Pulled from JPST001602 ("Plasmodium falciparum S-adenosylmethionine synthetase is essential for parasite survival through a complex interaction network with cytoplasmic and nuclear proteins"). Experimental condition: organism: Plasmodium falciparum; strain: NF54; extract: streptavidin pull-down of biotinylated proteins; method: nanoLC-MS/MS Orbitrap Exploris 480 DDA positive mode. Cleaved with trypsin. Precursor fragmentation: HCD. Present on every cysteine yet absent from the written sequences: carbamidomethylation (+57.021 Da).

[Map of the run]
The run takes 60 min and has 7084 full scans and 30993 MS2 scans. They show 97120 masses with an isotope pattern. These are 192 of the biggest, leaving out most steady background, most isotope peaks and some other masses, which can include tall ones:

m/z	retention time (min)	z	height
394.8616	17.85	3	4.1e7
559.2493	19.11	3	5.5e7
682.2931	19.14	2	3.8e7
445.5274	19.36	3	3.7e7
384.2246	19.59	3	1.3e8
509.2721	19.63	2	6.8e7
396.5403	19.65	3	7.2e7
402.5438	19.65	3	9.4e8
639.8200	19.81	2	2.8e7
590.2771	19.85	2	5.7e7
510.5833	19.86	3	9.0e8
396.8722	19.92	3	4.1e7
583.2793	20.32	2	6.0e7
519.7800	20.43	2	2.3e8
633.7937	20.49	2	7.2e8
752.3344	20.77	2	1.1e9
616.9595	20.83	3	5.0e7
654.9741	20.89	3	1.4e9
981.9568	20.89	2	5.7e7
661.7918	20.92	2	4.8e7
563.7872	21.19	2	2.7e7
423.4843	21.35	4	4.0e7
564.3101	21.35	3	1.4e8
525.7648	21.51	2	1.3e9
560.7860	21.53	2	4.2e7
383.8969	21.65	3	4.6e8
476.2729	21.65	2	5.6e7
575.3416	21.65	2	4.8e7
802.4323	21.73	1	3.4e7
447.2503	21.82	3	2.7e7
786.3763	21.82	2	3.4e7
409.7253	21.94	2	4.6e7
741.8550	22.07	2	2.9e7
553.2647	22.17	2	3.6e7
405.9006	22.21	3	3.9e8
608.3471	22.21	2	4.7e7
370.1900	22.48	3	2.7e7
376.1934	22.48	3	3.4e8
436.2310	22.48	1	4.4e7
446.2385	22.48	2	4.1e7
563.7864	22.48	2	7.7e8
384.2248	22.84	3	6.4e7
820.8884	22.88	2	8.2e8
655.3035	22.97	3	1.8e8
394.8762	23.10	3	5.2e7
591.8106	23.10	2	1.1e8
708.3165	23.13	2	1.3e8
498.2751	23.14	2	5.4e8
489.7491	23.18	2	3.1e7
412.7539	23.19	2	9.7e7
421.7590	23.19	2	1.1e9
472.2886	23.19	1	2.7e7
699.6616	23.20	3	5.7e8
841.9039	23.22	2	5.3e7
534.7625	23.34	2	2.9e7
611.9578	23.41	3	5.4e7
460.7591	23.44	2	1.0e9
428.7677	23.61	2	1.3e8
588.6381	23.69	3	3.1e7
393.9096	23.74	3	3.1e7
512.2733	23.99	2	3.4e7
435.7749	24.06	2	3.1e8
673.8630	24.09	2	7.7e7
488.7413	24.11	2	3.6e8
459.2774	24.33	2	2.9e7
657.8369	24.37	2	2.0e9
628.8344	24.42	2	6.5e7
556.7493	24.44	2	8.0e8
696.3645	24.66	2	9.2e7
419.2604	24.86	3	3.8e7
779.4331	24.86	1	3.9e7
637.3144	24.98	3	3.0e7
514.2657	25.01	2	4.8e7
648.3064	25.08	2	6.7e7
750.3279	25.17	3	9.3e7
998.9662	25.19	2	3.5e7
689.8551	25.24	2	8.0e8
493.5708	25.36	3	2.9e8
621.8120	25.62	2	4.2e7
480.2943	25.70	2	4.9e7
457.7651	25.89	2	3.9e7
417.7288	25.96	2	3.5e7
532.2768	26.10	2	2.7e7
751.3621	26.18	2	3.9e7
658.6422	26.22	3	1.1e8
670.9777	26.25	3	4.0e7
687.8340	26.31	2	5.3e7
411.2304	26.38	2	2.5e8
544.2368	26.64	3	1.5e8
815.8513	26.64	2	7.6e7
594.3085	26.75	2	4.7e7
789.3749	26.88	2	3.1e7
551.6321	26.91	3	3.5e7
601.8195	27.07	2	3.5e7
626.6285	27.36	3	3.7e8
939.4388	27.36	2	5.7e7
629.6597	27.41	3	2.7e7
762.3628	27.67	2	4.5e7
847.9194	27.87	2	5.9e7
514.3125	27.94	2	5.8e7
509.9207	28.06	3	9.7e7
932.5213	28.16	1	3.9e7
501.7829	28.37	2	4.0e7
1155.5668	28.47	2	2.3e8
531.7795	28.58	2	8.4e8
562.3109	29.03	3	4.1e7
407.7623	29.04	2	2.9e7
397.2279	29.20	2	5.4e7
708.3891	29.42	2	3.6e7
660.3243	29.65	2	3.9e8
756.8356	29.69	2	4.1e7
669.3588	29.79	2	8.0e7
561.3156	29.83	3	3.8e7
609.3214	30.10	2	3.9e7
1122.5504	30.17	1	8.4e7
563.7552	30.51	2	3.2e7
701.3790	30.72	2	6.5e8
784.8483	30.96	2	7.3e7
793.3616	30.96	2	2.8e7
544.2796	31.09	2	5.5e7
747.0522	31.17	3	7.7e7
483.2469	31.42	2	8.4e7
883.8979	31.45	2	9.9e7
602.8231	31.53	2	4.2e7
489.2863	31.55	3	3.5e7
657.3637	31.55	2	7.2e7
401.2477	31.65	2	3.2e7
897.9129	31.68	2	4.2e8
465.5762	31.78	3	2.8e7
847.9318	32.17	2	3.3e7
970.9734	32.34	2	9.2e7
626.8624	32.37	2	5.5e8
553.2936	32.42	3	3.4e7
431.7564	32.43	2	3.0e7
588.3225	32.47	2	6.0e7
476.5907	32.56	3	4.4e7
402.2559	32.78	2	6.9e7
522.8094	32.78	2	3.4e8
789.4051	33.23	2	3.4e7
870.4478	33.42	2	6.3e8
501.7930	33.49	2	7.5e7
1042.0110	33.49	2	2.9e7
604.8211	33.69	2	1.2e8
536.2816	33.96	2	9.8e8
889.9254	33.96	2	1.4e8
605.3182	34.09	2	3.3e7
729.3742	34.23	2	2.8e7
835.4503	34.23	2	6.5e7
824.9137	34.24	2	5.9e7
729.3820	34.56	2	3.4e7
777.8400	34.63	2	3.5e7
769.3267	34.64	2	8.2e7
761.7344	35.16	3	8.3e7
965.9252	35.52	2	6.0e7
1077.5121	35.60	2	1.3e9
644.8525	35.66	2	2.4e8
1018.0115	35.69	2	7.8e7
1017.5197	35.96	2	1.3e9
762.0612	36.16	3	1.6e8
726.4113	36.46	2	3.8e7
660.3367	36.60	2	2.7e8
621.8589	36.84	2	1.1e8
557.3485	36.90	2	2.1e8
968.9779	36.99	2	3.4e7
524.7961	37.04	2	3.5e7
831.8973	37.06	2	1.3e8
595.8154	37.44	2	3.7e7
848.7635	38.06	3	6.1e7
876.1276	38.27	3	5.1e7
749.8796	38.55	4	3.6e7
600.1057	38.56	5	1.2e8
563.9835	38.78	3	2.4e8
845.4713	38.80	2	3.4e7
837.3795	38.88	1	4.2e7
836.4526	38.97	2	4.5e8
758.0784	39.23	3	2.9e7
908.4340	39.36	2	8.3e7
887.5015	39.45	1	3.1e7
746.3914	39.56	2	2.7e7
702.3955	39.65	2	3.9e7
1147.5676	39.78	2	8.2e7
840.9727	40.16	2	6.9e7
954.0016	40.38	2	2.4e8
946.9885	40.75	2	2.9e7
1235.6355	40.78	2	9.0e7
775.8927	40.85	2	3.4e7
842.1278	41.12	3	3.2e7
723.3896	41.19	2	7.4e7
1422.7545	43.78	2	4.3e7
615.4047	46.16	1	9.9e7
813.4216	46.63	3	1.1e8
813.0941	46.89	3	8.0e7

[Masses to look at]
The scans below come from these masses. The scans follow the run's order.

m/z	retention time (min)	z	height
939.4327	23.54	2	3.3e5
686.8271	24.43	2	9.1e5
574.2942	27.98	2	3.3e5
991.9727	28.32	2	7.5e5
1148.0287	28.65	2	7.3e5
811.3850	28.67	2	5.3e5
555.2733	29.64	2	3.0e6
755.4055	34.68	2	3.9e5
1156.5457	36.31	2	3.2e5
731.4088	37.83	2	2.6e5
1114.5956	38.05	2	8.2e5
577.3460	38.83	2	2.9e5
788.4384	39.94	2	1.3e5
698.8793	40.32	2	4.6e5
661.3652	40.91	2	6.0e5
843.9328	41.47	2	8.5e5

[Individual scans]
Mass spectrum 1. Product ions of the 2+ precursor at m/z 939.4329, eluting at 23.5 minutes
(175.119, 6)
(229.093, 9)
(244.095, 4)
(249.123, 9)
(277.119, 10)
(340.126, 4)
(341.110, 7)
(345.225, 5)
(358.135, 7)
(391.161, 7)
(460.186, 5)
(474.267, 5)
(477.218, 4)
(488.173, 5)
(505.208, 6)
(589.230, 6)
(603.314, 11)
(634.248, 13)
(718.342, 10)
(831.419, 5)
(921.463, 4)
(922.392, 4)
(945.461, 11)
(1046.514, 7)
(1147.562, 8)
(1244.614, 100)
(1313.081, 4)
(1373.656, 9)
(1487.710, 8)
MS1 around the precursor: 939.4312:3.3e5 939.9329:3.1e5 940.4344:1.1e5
Top candidate: FENNEPTTNIDEEGIR (almost certain, 99%)
Identified fragments: {"1244.614": "y_11", "634.248": "b_5", "603.314": "y_5", "945.461": "y_8", "718.342": "y_6", "277.119": "b_2", "249.123": "a_2", "229.093": "int(NN)", "1373.656": "y_12", "1147.562": "y_10", "1487.710": "y_13", "391.161": "b_3", "358.135": "int(ENN)", "1046.514": "y_9", "505.208": "b_4", "175.119": "y_1", "474.267": "y_4", "345.225": "y_3", "831.419": "y_7", "488.173": "b_4-NH3", "244.095": "int(EN)", "340.126": "int(ENN-H2O)"}

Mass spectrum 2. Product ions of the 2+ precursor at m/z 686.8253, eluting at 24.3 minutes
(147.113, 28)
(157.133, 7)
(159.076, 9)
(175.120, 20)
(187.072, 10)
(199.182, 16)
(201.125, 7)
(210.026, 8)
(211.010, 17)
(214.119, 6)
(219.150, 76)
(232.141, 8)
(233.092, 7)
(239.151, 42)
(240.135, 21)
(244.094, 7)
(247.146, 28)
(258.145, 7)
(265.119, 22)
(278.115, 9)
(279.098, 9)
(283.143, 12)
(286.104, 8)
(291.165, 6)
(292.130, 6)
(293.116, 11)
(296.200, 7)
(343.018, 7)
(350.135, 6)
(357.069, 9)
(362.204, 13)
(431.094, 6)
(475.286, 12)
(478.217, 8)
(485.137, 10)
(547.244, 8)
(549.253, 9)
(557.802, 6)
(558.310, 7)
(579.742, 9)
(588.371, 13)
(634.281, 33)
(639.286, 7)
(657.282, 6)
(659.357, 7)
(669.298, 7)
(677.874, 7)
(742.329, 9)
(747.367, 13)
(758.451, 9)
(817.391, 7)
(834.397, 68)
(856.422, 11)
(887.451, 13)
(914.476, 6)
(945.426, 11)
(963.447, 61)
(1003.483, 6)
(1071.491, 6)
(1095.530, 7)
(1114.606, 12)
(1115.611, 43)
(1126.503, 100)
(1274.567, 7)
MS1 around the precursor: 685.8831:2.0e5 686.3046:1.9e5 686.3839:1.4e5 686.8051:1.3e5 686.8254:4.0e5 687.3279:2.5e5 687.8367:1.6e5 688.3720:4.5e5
Top candidate: VFYESLSNEER (almost certain, 99%)
Identified fragments: {"1126.503": "y_9", "219.150": "a_2", "834.397": "y_7", "963.447": "y_8", "634.281": "y_5", "247.146": "b_2", "265.119": "int(YE-CO)", "175.120": "y_1", "747.367": "y_6", "293.116": "int(YE)", "945.426": "y_8-H2O", "547.244": "y_4", "244.094": "int(NE)", "201.125": "int(SL)"}

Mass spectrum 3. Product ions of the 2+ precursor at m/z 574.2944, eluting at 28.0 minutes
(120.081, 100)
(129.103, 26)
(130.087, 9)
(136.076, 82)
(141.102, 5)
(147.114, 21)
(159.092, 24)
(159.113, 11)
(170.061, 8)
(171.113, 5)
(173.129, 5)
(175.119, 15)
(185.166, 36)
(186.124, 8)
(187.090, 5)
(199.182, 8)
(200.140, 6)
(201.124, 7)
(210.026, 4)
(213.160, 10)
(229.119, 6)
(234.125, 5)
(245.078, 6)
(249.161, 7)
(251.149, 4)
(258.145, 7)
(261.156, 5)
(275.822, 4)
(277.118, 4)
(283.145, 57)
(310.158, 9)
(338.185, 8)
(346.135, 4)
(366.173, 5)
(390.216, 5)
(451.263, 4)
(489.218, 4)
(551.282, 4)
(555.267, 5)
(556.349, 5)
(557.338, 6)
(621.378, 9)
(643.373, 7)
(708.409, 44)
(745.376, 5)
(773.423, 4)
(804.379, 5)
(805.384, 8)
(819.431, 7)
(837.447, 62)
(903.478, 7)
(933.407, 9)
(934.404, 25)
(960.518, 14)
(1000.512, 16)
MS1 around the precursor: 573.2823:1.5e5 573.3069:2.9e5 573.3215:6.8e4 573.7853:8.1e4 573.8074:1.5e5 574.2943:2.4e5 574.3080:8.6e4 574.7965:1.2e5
Top candidate: FYESGLIYR (almost certain, 99%)
Identified fragments: {"120.081": "imm. F", "136.076": "imm. Y", "837.447": "y_7", "283.145": "a_2", "708.409": "y_6", "1000.512": "y_8", "175.119": "y_1", "621.378": "y_5", "338.185": "y_2", "258.145": "int(SGL)", "819.431": "y_7-H2O", "171.113": "int(GL)", "451.263": "y_3"}

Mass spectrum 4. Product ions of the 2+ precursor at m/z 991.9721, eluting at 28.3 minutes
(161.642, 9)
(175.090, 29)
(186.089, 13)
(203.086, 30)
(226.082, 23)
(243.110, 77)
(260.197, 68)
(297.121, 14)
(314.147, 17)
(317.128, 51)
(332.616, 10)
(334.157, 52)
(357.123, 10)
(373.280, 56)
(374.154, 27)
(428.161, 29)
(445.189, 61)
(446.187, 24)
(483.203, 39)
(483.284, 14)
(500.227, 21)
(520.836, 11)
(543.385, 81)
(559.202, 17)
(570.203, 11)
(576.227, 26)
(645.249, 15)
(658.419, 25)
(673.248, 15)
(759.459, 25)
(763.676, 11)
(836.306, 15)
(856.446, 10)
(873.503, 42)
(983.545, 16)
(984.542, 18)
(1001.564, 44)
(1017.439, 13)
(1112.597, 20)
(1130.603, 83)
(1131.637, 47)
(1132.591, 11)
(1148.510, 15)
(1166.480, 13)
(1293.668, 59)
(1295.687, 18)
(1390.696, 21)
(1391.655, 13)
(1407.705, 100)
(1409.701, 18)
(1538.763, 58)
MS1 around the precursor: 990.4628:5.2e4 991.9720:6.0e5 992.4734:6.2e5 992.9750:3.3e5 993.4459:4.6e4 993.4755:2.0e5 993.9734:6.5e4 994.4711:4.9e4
Top candidate: MANQMNYEQNTDGIIIK (almost certain, 99%)
Identified fragments: {"1407.705": "y_12", "1130.603": "y_10", "543.385": "y_5", "243.110": "int(NQ)", "260.197": "y_2", "445.189": "b_4", "1293.668": "y_11", "1538.763": "y_13", "373.280": "y_3", "317.128": "b_3", "1001.564": "y_9", "873.503": "y_8", "203.086": "b_2", "428.161": "b_4-NH3", "175.090": "a_2", "576.227": "b_5", "658.419": "y_6", "759.459": "y_7", "1390.696": "y_12-NH3", "1112.597": "y_10-H2O", "984.542": "y_9-NH3", "314.147": "int(ANQ)", "559.202": "b_5-NH3", "983.545": "y_9-H2O", "673.248": "b_6-NH3", "836.306": "b_7-NH3", "186.089": "int(AN)"}

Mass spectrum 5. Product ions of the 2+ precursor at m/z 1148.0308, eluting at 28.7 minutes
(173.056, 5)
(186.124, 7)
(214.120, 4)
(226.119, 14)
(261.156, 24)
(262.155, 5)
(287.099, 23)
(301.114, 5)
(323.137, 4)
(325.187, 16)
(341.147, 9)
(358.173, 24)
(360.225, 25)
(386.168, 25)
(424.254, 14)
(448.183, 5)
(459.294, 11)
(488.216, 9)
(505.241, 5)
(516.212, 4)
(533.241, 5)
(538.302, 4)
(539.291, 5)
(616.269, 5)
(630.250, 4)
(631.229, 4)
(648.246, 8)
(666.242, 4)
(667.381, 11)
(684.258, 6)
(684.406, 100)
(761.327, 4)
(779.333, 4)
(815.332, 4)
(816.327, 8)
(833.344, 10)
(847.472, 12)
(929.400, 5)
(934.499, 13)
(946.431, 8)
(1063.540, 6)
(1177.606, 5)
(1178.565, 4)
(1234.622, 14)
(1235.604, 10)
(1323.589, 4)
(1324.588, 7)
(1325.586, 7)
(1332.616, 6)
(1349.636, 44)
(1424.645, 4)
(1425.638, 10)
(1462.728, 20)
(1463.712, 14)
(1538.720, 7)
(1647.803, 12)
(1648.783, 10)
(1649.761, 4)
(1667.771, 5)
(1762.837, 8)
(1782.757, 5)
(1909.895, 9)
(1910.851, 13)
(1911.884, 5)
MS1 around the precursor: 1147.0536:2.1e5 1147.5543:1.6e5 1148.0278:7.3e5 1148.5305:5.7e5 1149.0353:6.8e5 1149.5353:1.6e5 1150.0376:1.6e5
Top candidate: GDNVFDGQIN(deam)GNESYPQVVNK (about even, 60%); GDNVFDGQINGN(deam)ESYPQVVNK (less likely, 35%)
Identified fragments under the best match: {"684.406": "y_6", "1349.636": "y_12", "360.225": "y_3", "386.168": "b_4", "358.173": "a_4", "261.156": "y_2", "287.099": "b_3", "1462.728": "y_13", "325.187": "int(PQV)", "1234.622": "y_11", "424.254": "int(PQVV)", "226.119": "int(PQ)", "934.499": "y_8", "1647.803": "y_15", "847.472": "y_7", "667.381": "y_6-NH3", "459.294": "y_4", "833.344": "b_8", "1909.895": "y_17", "816.327": "b_8-NH3", "1762.837": "y_16", "946.431": "b_9", "186.124": "int(NV-CO)", "1063.540": "y_9", "1332.616": "y_12-NH3", "929.400": "b_9-NH3", "173.056": "b_2", "448.183": "int(FDGQ)", "301.114": "int(DGQ)", "533.241": "b_5", "505.241": "a_5", "516.212": "b_5-NH3", "815.332": "b_8-H2O", "214.120": "int(NV)", "538.302": "int(PQVVN)", "630.250": "b_6-H2O", "631.229": "b_6-NH3"}

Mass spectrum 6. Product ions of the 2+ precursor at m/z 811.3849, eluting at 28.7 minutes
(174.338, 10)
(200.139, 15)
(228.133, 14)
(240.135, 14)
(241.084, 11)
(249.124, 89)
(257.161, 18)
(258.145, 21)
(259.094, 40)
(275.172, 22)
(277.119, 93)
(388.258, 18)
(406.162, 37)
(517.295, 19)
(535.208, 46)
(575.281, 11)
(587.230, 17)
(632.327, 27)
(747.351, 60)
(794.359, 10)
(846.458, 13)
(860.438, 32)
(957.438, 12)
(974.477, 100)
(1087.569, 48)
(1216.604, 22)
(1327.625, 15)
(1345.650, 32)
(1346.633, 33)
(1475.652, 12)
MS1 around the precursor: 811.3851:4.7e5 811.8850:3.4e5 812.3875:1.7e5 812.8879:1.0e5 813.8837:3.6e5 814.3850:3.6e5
Top candidate: FEEEINIDDEIQK (almost certain, 99%)
Identified fragments: {"974.477": "y_8", "277.119": "b_2", "249.124": "a_2", "747.351": "y_6", "1087.569": "y_9", "535.208": "b_4", "259.094": "int(EE)", "406.162": "b_3", "860.438": "y_7", "1345.650": "y_11", "632.327": "y_5", "1216.604": "y_10", "275.172": "y_2", "258.145": "y_2-NH3", "517.295": "y_4", "388.258": "y_3", "257.161": "y_2-H2O", "1327.625": "y_11-H2O", "200.139": "int(IN-CO)", "228.133": "int(IN)", "1475.652": "b_12", "241.084": "int(EE-H2O)"}

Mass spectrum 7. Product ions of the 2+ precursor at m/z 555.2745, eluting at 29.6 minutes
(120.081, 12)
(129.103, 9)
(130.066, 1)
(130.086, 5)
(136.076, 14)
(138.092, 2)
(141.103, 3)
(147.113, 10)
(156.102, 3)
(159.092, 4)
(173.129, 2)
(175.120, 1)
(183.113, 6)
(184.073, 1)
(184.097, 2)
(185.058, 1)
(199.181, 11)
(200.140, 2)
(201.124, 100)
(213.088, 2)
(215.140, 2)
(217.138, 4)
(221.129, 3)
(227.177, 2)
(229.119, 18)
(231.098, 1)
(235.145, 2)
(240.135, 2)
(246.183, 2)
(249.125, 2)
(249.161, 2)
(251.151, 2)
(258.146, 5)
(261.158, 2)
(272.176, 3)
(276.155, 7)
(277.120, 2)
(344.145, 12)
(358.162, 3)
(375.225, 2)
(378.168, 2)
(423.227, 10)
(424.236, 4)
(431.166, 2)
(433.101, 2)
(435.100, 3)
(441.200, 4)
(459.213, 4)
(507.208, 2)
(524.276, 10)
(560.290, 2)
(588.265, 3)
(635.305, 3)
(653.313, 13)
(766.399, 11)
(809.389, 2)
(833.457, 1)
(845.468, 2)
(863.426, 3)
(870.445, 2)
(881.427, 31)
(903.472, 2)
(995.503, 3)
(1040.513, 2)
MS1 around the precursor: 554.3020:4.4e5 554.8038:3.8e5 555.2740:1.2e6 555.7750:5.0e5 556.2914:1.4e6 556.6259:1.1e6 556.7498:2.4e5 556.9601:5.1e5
Top candidate: DLDIETFEK (almost certain, 99%)
Identified fragments: {"201.124": "a_2", "881.427": "y_7", "229.119": "b_2", "653.313": "y_5", "344.145": "b_3", "120.081": "imm. F", "766.399": "y_6", "524.276": "y_4", "423.227": "y_3", "147.113": "y_1", "129.103": "y_1-H2O", "276.155": "y_2", "130.086": "y_1-NH3", "258.146": "y_2-H2O", "459.213": "int(DIET)", "635.305": "y_5-H2O", "863.426": "y_7-H2O", "358.162": "int(DIE)", "221.129": "int(TF-CO)", "277.120": "int(FE)", "507.208": "int(ETFE)", "213.088": "int(ET-H2O)", "378.168": "int(ETF)", "249.125": "int(TF)", "231.098": "int(ET)"}

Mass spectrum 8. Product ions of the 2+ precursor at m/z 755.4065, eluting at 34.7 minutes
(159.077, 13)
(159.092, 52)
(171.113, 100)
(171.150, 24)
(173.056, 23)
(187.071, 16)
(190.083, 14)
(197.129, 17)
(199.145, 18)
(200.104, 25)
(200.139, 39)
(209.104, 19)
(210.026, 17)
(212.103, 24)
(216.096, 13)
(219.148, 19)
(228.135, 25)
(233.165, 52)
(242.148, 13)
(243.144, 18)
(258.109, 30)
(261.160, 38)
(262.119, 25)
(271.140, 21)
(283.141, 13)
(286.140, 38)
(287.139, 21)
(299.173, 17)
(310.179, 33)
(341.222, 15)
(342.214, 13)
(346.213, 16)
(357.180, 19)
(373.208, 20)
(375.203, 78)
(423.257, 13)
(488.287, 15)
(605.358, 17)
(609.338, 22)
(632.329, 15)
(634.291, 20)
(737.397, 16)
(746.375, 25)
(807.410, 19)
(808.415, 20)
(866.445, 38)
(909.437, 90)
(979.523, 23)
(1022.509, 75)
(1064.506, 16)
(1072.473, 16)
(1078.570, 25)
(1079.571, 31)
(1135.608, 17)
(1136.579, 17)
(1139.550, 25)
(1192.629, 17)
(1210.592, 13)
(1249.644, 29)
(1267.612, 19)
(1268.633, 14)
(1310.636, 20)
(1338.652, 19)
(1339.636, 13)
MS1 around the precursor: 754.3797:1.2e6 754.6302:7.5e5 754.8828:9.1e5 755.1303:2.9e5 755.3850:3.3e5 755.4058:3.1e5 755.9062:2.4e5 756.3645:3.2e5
Top candidate: IFNILYNNEIEK (almost certain, 99%)
Identified fragments: {"909.437": "y_7", "375.203": "b_3", "1022.509": "y_8", "233.165": "a_2", "261.160": "b_2", "1249.644": "y_10", "746.375": "y_6", "357.180": "int(NEI)", "1135.608": "y_9", "488.287": "b_4", "632.329": "y_5"}

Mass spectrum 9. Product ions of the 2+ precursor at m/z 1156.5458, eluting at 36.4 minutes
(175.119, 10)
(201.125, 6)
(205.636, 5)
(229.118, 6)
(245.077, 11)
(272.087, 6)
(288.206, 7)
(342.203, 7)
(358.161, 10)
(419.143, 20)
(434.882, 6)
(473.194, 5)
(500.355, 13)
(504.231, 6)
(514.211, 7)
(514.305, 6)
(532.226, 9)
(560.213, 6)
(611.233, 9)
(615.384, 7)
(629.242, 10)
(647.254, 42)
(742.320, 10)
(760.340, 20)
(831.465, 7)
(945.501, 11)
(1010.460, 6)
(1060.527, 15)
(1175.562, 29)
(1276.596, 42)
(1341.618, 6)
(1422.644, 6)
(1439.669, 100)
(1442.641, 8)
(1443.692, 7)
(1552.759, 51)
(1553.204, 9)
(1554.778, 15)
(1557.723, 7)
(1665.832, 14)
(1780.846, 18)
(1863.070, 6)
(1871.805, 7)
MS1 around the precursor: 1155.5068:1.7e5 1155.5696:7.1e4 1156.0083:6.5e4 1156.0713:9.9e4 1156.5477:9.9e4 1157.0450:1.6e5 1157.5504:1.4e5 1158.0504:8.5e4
Top candidate: SSDELDIIYTDDNSEDLVLR (almost certain, 99%)
Identified fragments: {"1439.669": "y_12", "1552.759": "y_13", "647.254": "b_6", "1276.596": "y_11", "1175.562": "y_10", "419.143": "b_4", "760.340": "b_7", "1780.846": "y_15", "1060.527": "y_9", "1665.832": "y_14", "500.355": "y_4", "945.501": "y_8", "245.077": "int(DE)", "358.161": "int(DEL)", "629.242": "b_6-H2O", "742.320": "b_7-H2O", "175.119": "y_1", "532.226": "b_5", "288.206": "y_2", "342.203": "int(LDI)", "615.384": "y_5", "514.211": "b_5-H2O", "831.465": "y_7", "201.125": "int(LD-CO)", "1422.644": "y_12-NH3", "272.087": "b_3-H2O", "504.231": "a_5", "229.118": "int(LD)"}

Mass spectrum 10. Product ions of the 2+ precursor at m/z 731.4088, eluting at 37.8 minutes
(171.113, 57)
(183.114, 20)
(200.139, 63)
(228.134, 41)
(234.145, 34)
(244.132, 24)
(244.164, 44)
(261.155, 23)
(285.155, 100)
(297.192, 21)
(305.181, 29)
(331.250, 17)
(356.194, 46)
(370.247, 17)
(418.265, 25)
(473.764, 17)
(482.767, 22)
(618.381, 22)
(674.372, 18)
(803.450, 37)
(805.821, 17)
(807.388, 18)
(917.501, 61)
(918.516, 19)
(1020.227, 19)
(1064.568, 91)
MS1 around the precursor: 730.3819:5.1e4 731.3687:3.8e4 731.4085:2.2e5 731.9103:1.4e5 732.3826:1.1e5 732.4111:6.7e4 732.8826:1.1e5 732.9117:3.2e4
Top candidate: GLNIFNANSLLASK (almost certain, 99%)
Identified fragments: {"285.155": "b_3", "1064.568": "y_10", "200.139": "int(LN-CO)", "917.501": "y_9", "171.113": "b_2", "228.134": "int(LN)", "803.450": "y_8", "234.145": "y_2", "305.181": "y_3", "418.265": "y_4", "618.381": "y_6"}

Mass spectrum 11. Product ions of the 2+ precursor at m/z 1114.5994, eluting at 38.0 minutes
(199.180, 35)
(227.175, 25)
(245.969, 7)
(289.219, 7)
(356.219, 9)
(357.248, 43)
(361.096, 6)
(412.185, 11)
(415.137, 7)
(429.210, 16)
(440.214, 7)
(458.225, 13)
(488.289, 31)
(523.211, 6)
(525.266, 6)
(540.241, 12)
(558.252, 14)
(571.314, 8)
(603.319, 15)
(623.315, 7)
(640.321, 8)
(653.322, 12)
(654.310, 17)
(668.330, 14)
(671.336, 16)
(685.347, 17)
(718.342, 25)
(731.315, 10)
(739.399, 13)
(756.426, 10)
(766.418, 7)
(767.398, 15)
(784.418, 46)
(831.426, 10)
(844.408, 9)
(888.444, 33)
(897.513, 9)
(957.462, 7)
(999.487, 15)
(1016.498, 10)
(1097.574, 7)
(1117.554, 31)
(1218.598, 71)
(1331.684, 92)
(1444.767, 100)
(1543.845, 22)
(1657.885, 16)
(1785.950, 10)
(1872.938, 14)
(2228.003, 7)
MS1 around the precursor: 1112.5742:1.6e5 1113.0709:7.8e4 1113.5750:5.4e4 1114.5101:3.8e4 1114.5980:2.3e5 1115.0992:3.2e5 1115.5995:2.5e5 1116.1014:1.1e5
Top candidate: ILESGANVILTTQGIDDMPLK (almost certain, 99%)
Identified fragments: {"1444.767": "y_13", "1331.684": "y_12", "1218.598": "y_11", "784.418": "b_8", "357.248": "y_3", "199.180": "a_2", "888.444": "y_8", "488.289": "y_4", "1117.554": "y_10", "227.175": "b_2", "718.342": "y_6", "1543.845": "y_14", "685.347": "b_7", "1657.885": "y_15", "999.487": "y_9-NH3", "767.398": "b_8-NH3", "603.319": "y_5", "1872.938": "y_18", "668.330": "b_7-NH3", "1785.950": "y_17", "831.426": "y_7", "756.426": "a_8", "1016.498": "y_9", "897.513": "b_9", "356.219": "b_3", "571.314": "b_6", "766.418": "b_8-H2O"}

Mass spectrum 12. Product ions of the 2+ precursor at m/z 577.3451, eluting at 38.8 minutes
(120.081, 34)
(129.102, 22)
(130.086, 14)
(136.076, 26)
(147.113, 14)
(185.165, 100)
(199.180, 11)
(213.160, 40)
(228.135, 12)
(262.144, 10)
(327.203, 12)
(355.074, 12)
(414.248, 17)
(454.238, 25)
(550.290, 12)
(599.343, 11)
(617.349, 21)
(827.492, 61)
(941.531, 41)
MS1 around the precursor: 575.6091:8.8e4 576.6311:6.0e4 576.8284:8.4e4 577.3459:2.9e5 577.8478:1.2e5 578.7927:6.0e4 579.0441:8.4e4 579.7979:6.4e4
Top candidate: VINPLEIIDK (almost certain, 99%)
Identified fragments: {"185.165": "a_2", "827.492": "y_7", "941.531": "y_8", "213.160": "b_2", "129.102": "y_1-H2O", "617.349": "y_5", "414.248": "y_7(2+)", "147.113": "y_1", "130.086": "y_1-NH3", "327.203": "b_3", "228.135": "int(IN)", "599.343": "y_5-H2O"}

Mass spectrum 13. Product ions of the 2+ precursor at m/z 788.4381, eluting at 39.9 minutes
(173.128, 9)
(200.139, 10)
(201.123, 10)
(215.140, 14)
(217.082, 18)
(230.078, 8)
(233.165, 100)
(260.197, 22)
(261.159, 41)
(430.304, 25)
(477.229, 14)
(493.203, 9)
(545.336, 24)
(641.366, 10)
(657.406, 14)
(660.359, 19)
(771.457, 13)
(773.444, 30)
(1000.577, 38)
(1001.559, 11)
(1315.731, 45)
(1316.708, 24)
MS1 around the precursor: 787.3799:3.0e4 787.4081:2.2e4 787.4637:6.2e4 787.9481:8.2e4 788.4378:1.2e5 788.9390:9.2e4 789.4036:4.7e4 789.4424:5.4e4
Top candidate: FITDVNILDN(deam)GIIK (almost certain, 99%)
Identified fragments: {"233.165": "a_2", "1315.731": "y_12", "261.159": "b_2", "1000.577": "y_9", "773.444": "y_7", "430.304": "y_4", "545.336": "y_5", "260.197": "y_2", "660.359": "y_6", "217.082": "int(TD)", "215.140": "int(IT)", "477.229": "b_4"}

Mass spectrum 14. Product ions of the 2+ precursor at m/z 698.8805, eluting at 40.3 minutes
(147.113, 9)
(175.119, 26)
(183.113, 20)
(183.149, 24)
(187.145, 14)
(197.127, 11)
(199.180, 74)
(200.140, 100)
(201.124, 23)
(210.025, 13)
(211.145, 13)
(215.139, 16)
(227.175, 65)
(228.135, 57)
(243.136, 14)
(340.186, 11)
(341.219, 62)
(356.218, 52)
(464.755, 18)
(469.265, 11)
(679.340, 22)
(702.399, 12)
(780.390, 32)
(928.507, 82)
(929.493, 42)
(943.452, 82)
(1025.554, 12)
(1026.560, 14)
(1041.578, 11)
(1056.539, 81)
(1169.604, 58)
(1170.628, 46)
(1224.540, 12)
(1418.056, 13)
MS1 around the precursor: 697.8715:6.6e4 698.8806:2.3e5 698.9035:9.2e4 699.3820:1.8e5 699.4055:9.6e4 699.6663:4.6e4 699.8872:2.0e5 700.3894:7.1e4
Top candidate: NLLLYTFELDR (almost certain, 99%)
Identified fragments: {"200.140": "a_2", "943.452": "y_7", "1056.539": "y_8", "341.219": "b_3", "228.135": "b_2", "780.390": "y_6", "175.119": "y_1", "679.340": "y_5", "215.139": "int(EL-CO)", "243.136": "int(EL)"}
Probably mixed in: LLEIPEALEELK (2+), giving y_1 147.113, b_2 227.175, b_3 356.218, y_6 702.399, y_9 1041.578, y_10 1170.628

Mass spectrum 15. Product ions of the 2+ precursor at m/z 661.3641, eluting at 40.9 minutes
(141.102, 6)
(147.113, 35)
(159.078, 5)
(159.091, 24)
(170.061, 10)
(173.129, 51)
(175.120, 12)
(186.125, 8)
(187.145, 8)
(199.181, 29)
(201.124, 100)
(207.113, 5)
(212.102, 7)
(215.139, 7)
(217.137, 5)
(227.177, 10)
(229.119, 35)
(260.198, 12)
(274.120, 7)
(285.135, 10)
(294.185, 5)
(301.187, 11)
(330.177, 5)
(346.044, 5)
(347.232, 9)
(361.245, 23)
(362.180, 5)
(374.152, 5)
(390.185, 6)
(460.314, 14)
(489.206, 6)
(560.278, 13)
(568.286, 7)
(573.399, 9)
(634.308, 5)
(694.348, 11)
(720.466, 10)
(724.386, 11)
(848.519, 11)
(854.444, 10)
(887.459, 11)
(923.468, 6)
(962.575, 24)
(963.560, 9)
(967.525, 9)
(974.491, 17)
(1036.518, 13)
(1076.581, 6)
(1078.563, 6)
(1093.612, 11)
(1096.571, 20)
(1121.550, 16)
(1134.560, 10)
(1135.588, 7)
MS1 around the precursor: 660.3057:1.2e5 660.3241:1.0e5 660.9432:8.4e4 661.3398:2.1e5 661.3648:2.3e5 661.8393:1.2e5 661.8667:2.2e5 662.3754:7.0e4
Top candidate: DLMNQFLVTIK (almost certain, 99%)
Identified fragments: {"201.124": "a_2", "229.119": "b_2", "147.113": "y_1", "962.575": "y_8", "361.245": "y_3", "460.314": "y_4", "260.198": "y_2", "848.519": "y_7", "1093.612": "y_9", "720.466": "y_6", "573.399": "y_5", "1076.581": "y_9-NH3", "374.152": "int(MNQ)"}

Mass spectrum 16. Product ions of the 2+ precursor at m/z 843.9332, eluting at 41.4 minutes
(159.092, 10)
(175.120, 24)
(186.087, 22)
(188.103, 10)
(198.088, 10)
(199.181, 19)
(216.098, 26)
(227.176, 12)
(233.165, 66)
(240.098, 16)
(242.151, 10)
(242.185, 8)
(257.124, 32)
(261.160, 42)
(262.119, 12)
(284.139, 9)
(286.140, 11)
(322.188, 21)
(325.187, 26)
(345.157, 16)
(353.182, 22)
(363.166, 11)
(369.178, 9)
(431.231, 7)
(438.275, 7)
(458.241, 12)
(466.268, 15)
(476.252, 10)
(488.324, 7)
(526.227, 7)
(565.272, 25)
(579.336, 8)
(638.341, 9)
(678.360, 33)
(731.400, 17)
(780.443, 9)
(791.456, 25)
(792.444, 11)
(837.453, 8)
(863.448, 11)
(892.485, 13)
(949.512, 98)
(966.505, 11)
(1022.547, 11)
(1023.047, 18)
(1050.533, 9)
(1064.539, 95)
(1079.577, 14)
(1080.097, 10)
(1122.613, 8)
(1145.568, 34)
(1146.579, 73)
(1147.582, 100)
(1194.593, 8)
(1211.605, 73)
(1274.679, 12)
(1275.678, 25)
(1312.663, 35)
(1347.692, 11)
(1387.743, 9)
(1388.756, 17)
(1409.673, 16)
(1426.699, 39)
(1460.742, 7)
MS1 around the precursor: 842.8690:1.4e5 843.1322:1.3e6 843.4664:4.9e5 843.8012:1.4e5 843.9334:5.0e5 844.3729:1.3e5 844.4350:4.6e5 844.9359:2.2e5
Top candidate: LFNTFDGTLLNEFR (almost certain, 99%)
Identified fragments: {"949.512": "y_8", "1064.539": "y_9", "1211.605": "y_10", "233.165": "a_2", "261.160": "b_2", "1426.699": "y_12", "1312.663": "y_11", "678.360": "y_5", "216.098": "int(NT)", "565.272": "y_4", "175.120": "y_1", "322.188": "y_2", "199.181": "int(LL-CO)", "1409.673": "y_12-NH3", "345.157": "int(FNT-H2O)", "892.485": "y_7", "227.176": "int(LL)", "262.119": "int(FN)", "458.241": "b_4-H2O", "363.166": "int(FNT)", "198.088": "int(NT-H2O)", "188.103": "int(NT-CO)", "476.252": "b_4", "1194.593": "y_10-NH3"}

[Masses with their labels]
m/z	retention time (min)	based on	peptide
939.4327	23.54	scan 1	FENNEPTTNIDEEGIR
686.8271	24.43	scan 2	VFYESLSNEER
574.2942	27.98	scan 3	FYESGLIYR
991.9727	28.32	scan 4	MANQMNYEQNTDGIIIK
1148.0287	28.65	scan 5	GDNVFDGQIN(deam)GNESYPQVVNK (site uncertain)
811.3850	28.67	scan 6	FEEEINIDDEIQK
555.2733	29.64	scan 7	DLDIETFEK
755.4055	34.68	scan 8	IFNILYNNEIEK
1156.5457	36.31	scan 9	SSDELDIIYTDDNSEDLVLR
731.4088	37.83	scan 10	GLNIFNANSLLASK
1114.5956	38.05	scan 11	ILESGANVILTTQGIDDMPLK
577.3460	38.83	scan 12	VINPLEIIDK
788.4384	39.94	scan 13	FITDVNILDN(deam)GIIK
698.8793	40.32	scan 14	NLLLYTFELDR
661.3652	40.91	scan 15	DLMNQFLVTIK
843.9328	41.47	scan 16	LFNTFDGTLLNEFR